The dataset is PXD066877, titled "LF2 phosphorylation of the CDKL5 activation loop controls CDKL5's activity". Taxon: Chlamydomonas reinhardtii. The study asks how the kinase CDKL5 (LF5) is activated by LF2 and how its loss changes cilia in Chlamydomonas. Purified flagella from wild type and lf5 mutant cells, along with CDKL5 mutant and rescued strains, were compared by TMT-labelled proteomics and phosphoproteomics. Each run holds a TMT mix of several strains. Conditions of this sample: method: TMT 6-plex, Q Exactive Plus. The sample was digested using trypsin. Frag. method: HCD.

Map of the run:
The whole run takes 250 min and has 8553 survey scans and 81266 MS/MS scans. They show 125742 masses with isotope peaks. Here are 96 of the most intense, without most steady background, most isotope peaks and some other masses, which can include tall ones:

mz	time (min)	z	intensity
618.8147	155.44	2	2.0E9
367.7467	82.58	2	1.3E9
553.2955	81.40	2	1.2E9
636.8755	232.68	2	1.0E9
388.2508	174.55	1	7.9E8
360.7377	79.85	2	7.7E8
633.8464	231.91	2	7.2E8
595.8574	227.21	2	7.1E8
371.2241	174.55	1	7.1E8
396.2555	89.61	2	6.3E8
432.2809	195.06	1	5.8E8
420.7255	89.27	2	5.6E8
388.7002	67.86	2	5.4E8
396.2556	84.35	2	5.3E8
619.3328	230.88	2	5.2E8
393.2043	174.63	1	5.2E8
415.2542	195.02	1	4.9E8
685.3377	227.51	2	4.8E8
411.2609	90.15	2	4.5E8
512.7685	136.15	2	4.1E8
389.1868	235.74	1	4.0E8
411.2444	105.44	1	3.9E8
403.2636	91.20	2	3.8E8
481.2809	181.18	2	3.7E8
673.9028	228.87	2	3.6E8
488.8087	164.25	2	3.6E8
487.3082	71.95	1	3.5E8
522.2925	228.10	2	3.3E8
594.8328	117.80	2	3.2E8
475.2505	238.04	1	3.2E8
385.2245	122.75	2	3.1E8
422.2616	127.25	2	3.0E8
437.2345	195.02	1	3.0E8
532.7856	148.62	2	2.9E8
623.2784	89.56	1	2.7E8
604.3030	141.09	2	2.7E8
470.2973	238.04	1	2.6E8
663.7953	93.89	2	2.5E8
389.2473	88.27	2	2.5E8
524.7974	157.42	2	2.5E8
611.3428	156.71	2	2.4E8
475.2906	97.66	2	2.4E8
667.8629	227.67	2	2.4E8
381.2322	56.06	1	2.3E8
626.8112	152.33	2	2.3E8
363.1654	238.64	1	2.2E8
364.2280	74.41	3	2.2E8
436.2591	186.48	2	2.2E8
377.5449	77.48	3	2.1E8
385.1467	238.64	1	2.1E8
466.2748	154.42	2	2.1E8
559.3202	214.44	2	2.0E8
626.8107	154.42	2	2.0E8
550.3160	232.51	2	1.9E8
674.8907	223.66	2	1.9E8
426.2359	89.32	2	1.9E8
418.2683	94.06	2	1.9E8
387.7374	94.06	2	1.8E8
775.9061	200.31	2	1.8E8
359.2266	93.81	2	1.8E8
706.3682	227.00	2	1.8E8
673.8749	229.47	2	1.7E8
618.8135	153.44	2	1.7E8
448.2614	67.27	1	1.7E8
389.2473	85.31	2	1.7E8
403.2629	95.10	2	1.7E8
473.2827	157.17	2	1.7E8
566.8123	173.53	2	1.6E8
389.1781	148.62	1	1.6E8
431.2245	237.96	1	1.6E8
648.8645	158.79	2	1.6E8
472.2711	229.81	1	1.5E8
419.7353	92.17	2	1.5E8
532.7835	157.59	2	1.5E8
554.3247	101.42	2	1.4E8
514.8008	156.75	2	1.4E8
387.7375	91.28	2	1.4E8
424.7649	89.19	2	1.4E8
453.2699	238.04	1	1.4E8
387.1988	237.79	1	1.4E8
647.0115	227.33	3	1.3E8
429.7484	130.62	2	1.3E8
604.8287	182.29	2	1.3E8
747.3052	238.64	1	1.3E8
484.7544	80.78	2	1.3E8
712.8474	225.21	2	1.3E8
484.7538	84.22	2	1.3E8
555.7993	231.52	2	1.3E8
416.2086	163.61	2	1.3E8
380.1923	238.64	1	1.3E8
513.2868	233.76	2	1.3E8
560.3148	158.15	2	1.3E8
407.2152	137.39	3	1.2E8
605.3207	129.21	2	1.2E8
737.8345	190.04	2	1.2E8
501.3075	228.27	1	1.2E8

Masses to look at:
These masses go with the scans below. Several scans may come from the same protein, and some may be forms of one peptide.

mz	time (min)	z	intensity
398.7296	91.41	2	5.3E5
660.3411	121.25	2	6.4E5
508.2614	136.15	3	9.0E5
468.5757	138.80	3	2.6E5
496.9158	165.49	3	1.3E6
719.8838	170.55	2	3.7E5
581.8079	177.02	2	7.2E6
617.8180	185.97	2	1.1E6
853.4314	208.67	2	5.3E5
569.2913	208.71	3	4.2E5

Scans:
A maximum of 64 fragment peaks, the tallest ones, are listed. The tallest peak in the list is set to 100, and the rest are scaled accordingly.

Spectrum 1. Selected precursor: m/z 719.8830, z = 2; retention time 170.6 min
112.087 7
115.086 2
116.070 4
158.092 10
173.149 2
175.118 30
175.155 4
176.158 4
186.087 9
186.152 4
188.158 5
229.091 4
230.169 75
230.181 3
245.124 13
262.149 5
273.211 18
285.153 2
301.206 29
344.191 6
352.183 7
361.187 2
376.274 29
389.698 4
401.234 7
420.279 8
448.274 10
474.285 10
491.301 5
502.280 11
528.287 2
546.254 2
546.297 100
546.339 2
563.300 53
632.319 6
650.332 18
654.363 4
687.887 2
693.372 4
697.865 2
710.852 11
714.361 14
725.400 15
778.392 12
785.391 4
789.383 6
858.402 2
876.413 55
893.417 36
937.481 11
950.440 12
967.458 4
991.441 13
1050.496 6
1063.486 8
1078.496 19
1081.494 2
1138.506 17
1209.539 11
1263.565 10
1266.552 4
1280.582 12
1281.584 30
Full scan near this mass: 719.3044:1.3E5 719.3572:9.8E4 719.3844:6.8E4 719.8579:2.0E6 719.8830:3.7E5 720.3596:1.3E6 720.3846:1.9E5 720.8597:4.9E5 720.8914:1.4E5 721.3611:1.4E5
Call: (tmt)-GNTPDAYDK(tmt), probability 0.90
Source protein: Cilia- and flagella-associated protein 206 (CHLRE_04g230340v5, A0A2K3DUY6)
Matched peaks: 230.169 -> intact tag; 376.274 -> y1; 725.400 -> y4; 714.361 -> b5; 502.280 -> b3; 937.481 -> y6; 474.285 -> a3; 1063.486 -> b8; 401.234 -> b2; 491.301 -> y2; 785.391 -> b6; 654.363 -> y3

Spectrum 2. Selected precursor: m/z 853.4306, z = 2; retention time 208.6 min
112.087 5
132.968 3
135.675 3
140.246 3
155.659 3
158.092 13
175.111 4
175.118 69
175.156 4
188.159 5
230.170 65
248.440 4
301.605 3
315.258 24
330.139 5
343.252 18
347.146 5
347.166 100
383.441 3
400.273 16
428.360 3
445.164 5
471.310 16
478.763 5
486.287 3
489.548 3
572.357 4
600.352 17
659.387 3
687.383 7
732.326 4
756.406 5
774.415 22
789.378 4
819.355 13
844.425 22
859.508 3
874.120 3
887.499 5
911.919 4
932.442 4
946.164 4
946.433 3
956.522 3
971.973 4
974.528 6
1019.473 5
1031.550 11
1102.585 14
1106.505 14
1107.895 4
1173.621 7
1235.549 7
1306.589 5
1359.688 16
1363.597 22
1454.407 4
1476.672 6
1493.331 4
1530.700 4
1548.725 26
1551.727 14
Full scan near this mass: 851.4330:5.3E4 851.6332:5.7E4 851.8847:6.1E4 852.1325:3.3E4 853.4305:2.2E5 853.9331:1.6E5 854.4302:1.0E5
Call: (tmt)-LGAESSISGAAADGDR, probability 0.99
Source protein: Uncharacterized protein (CHLRE_01g018750v5, A0A2K3E5X0)
Matched peaks: 347.166 -> y3; 175.118 -> y1; 230.170 -> intact tag; 315.258 -> a1; 844.425 -> precursor-H2O++; 1363.597 -> y15; 774.415 -> b6; 343.252 -> b1; 600.352 -> b4; 471.310 -> b3; 1359.688 -> b13; 400.273 -> b2; 1106.505 -> y12; 1102.585 -> b10; 819.355 -> y9; 158.092 -> y1-NH3; 1031.550 -> b9; 1173.621 -> b11; 687.383 -> b5; 1235.549 -> y13; 974.528 -> b8; 887.499 -> b7; 330.139 -> y3-NH3; 1019.473 -> y11; 112.087 -> imm. R-NH3; 1306.589 -> y14; 756.406 -> b6-H2O; 445.164 -> y4-NH3; 572.357 -> a4; 932.442 -> y10; 732.326 -> y8; 659.387 -> a5; 859.508 -> a7; 956.522 -> b8-H2O

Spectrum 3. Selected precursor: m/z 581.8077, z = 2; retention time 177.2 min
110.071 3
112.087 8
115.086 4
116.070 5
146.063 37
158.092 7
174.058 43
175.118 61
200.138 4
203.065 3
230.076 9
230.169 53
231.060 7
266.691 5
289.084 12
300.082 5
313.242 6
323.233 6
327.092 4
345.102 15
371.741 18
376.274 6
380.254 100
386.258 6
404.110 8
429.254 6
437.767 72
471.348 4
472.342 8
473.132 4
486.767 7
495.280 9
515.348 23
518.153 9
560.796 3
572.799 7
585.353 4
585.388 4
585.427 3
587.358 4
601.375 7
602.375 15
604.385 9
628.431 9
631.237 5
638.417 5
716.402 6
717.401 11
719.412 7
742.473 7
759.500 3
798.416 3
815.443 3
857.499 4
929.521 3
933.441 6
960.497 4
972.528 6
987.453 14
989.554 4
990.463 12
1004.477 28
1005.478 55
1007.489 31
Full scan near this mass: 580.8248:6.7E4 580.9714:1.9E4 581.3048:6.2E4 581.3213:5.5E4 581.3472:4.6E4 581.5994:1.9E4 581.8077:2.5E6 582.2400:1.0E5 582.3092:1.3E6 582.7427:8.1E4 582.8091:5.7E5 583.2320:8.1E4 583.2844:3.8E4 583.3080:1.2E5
Call: (ac)-MDDNLK(tmt)R, probability 0.99
Source protein: Cilia- and flagella-associated protein 206 (CHLRE_04g230340v5, A0A2K3DUY6)
Matched peaks: 380.254 -> y4++; 437.767 -> y5++; 175.118 -> y1; 230.169 -> intact tag; 174.058 -> b1; 146.063 -> a1; 515.348 -> y2-NH3; 371.741 -> y4-NH3++; 345.102 -> internal DDN; 289.084 -> b2; 230.076 -> internal DN; 518.153 -> b4; 628.431 -> y3-NH3; 495.280 -> y6++; 404.110 -> b3; 112.087 -> imm. R-NH3; 231.060 -> internal DD; 158.092 -> y1-NH3; 742.473 -> y4-NH3; 572.799 -> precursor-H2O++; 486.767 -> y6-NH3++; 429.254 -> y5-NH3++; 972.528 -> y6-NH3; 631.237 -> b5; 585.388 -> internal NLK(tmt); 989.554 -> y6; 857.499 -> y5-NH3; 471.348 -> internal LK(tmt); 759.500 -> y4; 203.065 -> internal DD-CO

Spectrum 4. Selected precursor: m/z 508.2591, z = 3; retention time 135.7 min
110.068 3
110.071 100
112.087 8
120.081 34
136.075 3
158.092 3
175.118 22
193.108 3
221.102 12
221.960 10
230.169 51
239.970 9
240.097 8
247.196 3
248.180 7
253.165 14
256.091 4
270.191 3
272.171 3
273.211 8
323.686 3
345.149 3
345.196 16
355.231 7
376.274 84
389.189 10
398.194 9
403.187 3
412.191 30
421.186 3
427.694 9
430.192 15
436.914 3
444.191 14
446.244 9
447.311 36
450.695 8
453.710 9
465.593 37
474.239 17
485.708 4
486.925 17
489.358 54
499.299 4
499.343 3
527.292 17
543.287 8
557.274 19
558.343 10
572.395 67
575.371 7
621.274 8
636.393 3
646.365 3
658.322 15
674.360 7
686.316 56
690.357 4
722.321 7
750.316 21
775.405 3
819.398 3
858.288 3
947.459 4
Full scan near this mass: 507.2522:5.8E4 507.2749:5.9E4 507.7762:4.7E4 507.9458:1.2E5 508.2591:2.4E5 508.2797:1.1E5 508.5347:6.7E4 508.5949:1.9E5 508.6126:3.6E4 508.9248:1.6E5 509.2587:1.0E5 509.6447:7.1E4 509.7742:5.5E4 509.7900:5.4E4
Call: (tmt)-DEM(ox)EHM(ox)LK(tmt), probability 0.90
Source protein: ADP-ribosylation factor-like protein 6 (CHLRE_16g664500v5, A8JF99)
Matched peaks: 110.071 -> imm. H; 376.274 -> y1; 572.395 -> y3-CH4SO; 686.316 -> b4-CH4SO; 489.358 -> y2; 230.169 -> intact tag; 750.316 -> b4; 557.274 -> b3-CH4SO; 486.925 -> precursor-CH4SO+++; 474.239 -> b2; 345.196 -> b1; 444.191 -> b5++; 446.244 -> a2; 621.274 -> b3; 722.321 -> a4; 636.393 -> y3

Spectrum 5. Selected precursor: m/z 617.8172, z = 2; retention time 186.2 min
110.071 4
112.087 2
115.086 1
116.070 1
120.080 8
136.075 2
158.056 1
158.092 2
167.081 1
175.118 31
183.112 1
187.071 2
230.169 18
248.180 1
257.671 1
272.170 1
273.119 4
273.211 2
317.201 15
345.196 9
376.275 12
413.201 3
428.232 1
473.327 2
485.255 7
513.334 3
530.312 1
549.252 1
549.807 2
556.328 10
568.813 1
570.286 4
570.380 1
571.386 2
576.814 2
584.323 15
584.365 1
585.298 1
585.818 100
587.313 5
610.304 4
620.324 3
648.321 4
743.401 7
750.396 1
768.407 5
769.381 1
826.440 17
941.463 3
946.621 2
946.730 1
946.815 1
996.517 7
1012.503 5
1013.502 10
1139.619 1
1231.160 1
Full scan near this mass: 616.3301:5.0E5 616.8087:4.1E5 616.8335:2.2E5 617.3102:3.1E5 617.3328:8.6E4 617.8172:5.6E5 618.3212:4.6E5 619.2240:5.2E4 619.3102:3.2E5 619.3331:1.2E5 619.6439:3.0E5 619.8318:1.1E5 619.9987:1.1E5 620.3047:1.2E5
Call: (tmt)-DM(ox)GVPSLDR, probability 0.65; or something else, probability 0.35
Source protein: Tyrosine specific protein phosphatases domain-containing protein (CHLRE_07g325724v5, A0A2K3DJD8), if the peptide is right
Matched peaks: 585.818 -> precursor-CH4SO++; 175.118 -> y1; 230.169 -> intact tag; 826.440 -> y8-CH4SO; 317.201 -> a1; 584.323 -> b4-CH4SO; 345.196 -> b1; 743.401 -> y7; 485.255 -> b3-CH4SO; 996.517 -> b8-CH4SO; 587.313 -> y5; 768.407 -> b6-CH4SO; 570.286 -> y5-NH3; 273.119 -> y2-NH3; 648.321 -> b4; 620.324 -> a4; 413.201 -> internal PSLD; 158.092 -> y1-NH3; 112.087 -> imm. R-NH3; 549.252 -> b3; 428.232 -> b2-CH4SO

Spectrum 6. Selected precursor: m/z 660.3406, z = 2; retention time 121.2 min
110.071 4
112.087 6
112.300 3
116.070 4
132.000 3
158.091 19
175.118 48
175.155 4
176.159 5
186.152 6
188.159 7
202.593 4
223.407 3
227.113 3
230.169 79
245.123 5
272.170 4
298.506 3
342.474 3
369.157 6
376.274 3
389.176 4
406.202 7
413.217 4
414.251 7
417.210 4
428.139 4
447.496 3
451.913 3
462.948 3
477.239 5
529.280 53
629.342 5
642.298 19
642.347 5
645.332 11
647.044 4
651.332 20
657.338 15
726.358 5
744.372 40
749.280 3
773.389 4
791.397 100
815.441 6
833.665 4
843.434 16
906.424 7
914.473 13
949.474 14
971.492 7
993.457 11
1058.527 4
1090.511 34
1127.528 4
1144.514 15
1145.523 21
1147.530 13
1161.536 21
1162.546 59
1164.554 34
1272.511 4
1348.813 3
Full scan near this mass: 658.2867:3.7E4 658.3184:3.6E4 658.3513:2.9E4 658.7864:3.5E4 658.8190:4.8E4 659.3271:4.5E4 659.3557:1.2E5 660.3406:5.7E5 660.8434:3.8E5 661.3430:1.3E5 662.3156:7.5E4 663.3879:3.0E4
Call: (tmt)-PSDGASVAGSSR, probability 0.99
Source protein: EF-hand domain-containing protein (CHLRE_14g618750v5, A0A2K3CXT1)
Matched peaks: 791.397 -> y9; 230.169 -> intact tag; 529.280 -> b3; 175.118 -> y1; 744.372 -> b6; 651.332 -> precursor-H2O++; 158.091 -> y1-NH3; 843.434 -> b7; 657.338 -> b5; 914.473 -> b8; 645.332 -> y7-H2O; 993.457 -> y11; 971.492 -> b9; 906.424 -> y10; 406.202 -> y4; 414.251 -> b2; 815.441 -> a7; 112.087 -> imm. R-NH3; 245.123 -> y2-NH3; 477.239 -> y5; 629.342 -> a5; 726.358 -> b6-H2O; 1058.527 -> b10; 773.389 -> y9-H2O; 389.176 -> y4-NH3

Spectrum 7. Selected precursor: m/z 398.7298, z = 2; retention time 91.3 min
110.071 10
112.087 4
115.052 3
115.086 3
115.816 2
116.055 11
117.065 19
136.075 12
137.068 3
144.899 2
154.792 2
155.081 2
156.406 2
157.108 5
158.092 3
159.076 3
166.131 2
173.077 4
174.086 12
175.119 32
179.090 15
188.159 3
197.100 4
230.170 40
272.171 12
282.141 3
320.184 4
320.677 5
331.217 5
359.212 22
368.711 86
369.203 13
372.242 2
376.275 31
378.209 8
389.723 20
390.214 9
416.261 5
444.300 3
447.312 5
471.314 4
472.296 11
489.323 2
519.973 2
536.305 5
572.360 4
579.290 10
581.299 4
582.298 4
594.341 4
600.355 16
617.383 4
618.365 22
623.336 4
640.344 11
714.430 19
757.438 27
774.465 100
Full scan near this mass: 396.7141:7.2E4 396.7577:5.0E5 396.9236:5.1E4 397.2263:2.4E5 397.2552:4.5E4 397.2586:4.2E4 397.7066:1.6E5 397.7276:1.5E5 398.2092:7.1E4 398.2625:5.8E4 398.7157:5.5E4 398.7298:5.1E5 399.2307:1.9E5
Call: none found

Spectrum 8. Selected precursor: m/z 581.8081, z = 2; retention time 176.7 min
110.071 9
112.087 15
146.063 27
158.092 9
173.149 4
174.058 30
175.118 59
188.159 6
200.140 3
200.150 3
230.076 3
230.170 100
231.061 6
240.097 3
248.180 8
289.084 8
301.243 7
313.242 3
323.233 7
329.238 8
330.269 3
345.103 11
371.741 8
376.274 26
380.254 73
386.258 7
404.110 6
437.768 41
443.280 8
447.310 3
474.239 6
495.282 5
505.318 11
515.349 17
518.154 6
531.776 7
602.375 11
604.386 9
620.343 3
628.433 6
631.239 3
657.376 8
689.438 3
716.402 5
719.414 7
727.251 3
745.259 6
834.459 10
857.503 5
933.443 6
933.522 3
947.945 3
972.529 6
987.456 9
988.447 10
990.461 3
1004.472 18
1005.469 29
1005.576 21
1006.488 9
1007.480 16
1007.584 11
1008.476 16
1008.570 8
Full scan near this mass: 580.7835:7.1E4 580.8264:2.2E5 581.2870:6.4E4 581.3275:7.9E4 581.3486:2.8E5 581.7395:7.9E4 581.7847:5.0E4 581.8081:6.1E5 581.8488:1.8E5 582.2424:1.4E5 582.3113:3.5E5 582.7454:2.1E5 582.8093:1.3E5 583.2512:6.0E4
Same precursor as scan 3. Recurring here: that scan's b2, b3, b4, b5, y1, y4++, y5++ and y6++.
Call: (ac)-MDDNLK(tmt)R, probability 0.98
Source protein: Cilia- and flagella-associated protein 206 (CHLRE_04g230340v5, A0A2K3DUY6)
Matched peaks: 230.170 -> intact tag; 380.254 -> y4++; 175.118 -> y1; 437.768 -> y5++; 174.058 -> b1; 146.063 -> a1; 515.349 -> y2-NH3; 112.087 -> imm. R-NH3; 345.103 -> internal DDN; 158.092 -> y1-NH3; 371.741 -> y4-NH3++; 289.084 -> b2; 972.529 -> y6-NH3; 628.433 -> y3-NH3; 518.154 -> b4; 404.110 -> b3; 857.503 -> y5-NH3; 495.282 -> y6++; 631.239 -> b5

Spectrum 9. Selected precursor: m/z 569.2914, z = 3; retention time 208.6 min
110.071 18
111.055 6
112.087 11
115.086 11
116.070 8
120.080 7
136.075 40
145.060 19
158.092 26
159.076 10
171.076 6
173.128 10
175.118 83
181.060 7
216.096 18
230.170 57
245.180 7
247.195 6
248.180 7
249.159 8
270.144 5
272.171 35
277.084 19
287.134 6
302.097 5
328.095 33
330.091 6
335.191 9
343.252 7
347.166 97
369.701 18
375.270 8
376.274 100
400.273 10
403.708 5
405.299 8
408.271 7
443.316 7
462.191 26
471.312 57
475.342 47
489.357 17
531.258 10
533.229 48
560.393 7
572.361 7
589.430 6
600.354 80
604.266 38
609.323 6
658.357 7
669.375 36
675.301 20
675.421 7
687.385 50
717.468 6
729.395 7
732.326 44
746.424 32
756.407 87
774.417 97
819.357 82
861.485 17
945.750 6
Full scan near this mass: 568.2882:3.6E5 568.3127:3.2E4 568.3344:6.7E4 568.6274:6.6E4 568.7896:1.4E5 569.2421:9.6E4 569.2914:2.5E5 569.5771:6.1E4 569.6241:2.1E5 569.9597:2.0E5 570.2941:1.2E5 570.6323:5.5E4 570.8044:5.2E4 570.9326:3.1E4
Same neutral mass as scan 2, at another charge and at about the same time. Recurring here: scan 2's b3, b4, b5, b6, y1, y3, y8 and y9.
Call: (tmt)-LGAESSISGAAADGDR, probability 0.99
Source protein: Uncharacterized protein (CHLRE_01g018750v5, A0A2K3E5X0)
Matched peaks: 347.166 -> y3; 774.417 -> b6; 756.407 -> b6-H2O; 175.118 -> y1; 819.357 -> y9; 600.354 -> b4; 471.312 -> b3; 230.170 -> intact tag; 687.385 -> b5; 533.229 -> y5; 732.326 -> y8; 604.266 -> y6; 669.375 -> b5-H2O; 746.424 -> a6; 462.191 -> y4; 158.092 -> y1-NH3; 675.301 -> y7; 145.060 -> internal SG; 216.096 -> internal SGA; 112.087 -> imm. R-NH3; 400.273 -> b2; 572.361 -> a4; 443.316 -> a3; 343.252 -> b1; 287.134 -> internal SGAA

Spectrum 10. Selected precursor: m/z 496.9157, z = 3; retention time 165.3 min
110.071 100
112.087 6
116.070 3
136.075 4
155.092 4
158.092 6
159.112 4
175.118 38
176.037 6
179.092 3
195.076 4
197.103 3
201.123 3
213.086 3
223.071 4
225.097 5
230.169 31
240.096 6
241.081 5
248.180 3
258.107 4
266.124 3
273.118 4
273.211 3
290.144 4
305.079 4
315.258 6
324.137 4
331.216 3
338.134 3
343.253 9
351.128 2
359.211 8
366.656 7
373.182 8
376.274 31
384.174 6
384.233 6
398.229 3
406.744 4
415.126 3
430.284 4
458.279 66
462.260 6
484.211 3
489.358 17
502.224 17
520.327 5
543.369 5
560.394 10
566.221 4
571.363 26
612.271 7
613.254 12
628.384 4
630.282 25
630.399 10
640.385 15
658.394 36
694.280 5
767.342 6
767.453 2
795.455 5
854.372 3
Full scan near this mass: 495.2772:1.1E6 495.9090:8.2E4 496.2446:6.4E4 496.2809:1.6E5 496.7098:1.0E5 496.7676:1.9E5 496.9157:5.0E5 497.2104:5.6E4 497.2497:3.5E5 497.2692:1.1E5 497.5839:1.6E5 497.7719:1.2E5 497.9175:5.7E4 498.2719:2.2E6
Call: (tmt)-IDLSHQEM(ox)DR, probability 0.99
Source protein: Zinc finger ZPR1-type domain-containing protein (CHLRE_08g372850v5, A8JEV7)
Matched peaks: 110.071 -> imm. H; 458.279 -> b2; 175.118 -> y1; 658.394 -> b4; 230.169 -> intact tag; 571.363 -> b3; 630.282 -> y5-CH4SO; 502.224 -> y4-CH4SO; 640.385 -> b4-H2O; 630.399 -> a4; 343.253 -> b1; 373.182 -> y3-CH4SO; 158.092 -> y1-NH3; 112.087 -> imm. R-NH3; 240.096 -> internal QE-H2O; 767.342 -> y6-CH4SO; 462.260 -> b6++; 315.258 -> a1; 694.280 -> y5; 543.369 -> a3; 795.455 -> b5; 225.097 -> internal SH; 290.144 -> y2; 273.118 -> y2-NH3; 258.107 -> internal QE; 430.284 -> a2; 566.221 -> y4; 398.229 -> b5++; 854.372 -> y7-CH4SO; 197.103 -> internal SH-CO; 201.123 -> internal LS; 266.124 -> internal HQ; 767.453 -> a5

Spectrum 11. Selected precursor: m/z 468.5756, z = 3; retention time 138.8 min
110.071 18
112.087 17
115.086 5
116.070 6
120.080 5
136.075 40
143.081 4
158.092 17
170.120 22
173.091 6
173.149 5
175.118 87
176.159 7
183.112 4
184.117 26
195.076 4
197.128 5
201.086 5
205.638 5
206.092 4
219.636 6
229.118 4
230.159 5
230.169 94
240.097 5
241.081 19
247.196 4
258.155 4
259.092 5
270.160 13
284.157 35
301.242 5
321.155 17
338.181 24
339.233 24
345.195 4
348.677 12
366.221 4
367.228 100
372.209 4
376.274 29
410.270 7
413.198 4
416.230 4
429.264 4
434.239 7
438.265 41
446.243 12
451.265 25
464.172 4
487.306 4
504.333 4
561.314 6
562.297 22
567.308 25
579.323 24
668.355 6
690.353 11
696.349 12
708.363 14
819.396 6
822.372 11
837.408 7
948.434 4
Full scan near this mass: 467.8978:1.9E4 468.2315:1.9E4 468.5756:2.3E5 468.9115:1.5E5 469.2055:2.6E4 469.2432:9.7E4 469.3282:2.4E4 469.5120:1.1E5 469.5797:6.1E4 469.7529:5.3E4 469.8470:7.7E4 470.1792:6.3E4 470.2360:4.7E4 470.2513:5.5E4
Call: (tmt)-HAEEEQLYR, probability 0.99
Source protein: SAM domain-containing protein (CHLRE_12g535800v5, A0A2K3D549)
Matched peaks: 367.228 -> b1; 230.169 -> intact tag; 175.118 -> y1; 438.265 -> b2; 136.075 -> imm. Y; 284.157 -> b3++; 184.117 -> b1++; 451.265 -> y3; 567.308 -> b3; 338.181 -> y2; 579.323 -> y4; 339.233 -> a1; 562.297 -> y4-NH3; 241.081 -> internal EE-H2O; 110.071 -> imm. H; 321.155 -> y2-NH3; 158.092 -> y1-NH3; 112.087 -> imm. R-NH3; 708.363 -> y5; 696.349 -> b4; 348.677 -> b4++; 690.353 -> y5-H2O; 434.239 -> y3-NH3; 837.408 -> y6; 410.270 -> a2; 173.091 -> internal AE-CO; 819.396 -> y6-H2O; 219.636 -> b2++; 561.314 -> y4-H2O; 668.355 -> a4; 259.092 -> internal EE; 201.086 -> internal AE; 413.198 -> b5++; 948.434 -> y7-H2O

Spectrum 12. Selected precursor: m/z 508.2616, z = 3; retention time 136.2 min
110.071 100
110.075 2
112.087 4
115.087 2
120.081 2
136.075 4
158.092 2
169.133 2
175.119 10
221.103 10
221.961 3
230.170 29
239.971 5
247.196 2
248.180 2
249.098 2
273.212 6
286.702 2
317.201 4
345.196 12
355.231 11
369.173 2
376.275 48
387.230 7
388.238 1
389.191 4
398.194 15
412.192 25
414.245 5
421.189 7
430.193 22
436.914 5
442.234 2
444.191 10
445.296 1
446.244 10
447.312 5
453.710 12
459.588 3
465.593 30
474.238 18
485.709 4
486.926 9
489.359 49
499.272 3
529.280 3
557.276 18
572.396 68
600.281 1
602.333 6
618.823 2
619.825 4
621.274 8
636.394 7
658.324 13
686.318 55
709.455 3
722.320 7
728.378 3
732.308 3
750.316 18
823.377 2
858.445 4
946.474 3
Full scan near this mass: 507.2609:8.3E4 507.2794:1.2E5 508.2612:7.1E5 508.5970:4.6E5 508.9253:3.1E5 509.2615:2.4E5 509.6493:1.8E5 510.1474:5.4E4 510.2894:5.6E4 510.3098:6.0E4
The same precursor as scan 4. Shared peaks include that scan's b1, b2, b3, b4, b5++, y1, y2 and y3.
Call: (tmt)-DEM(ox)EHM(ox)LK(tmt), probability 0.85; or something else, probability 0.15
Source protein: ADP-ribosylation factor-like protein 6 (CHLRE_16g664500v5, A8JF99)
Matched peaks: 110.071 -> imm. H; 572.396 -> y3-CH4SO; 686.318 -> b4-CH4SO; 489.359 -> y2; 376.275 -> y1; 230.170 -> intact tag; 750.316 -> b4; 557.276 -> b3-CH4SO; 474.238 -> b2; 345.196 -> b1; 355.231 -> y4-CH4SO++; 444.191 -> b5++; 446.244 -> a2; 486.926 -> precursor-CH4SO+++; 621.274 -> b3; 387.230 -> y4++; 722.320 -> a4; 636.394 -> y3; 317.201 -> a1; 709.455 -> y4-CH4SO; 732.308 -> b4-H2O; 823.377 -> b5-CH4SO

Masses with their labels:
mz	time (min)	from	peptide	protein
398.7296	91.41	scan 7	not assigned	-
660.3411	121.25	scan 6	(tmt)-PSDGASVAGSSR	EF-hand domain-containing protein (A0A2K3CXT1)
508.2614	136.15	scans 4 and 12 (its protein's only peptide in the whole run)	(tmt)-DEM(ox)EHM(ox)LK(tmt)	ADP-ribosylation factor-like protein 6 (A8JF99) (rests on one peptide)
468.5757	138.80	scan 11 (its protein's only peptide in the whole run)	(tmt)-HAEEEQLYR	SAM domain-containing protein (A0A2K3D549) (rests on one peptide)
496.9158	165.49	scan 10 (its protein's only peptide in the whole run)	(tmt)-IDLSHQEM(ox)DR	Zinc finger ZPR1-type domain-containing protein (A8JEV7) (rests on one peptide)
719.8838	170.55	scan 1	(tmt)-GNTPDAYDK(tmt)	Cilia- and flagella-associated protein 206 (A0A2K3DUY6)
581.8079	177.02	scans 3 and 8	(ac)-MDDNLK(tmt)R	Cilia- and flagella-associated protein 206 (A0A2K3DUY6)
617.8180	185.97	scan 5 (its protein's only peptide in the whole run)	(tmt)-DM(ox)GVPSLDR (uncertain)	Tyrosine specific protein phosphatases domain-containing protein (A0A2K3DJD8), if the peptide is right (rests on one peptide)
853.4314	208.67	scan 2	(tmt)-LGAESSISGAAADGDR	Uncharacterized protein (A0A2K3E5X0)
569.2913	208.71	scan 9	(tmt)-LGAESSISGAAADGDR	Uncharacterized protein (A0A2K3E5X0)

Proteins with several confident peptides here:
- Scans 1, 3 and 8: 2 peptides of Cilia- and flagella-associated protein 206 (CHLRE_04g230340v5, A0A2K3DUY6). These scans cover residues 1-7 and 104-112 of its 691 residues.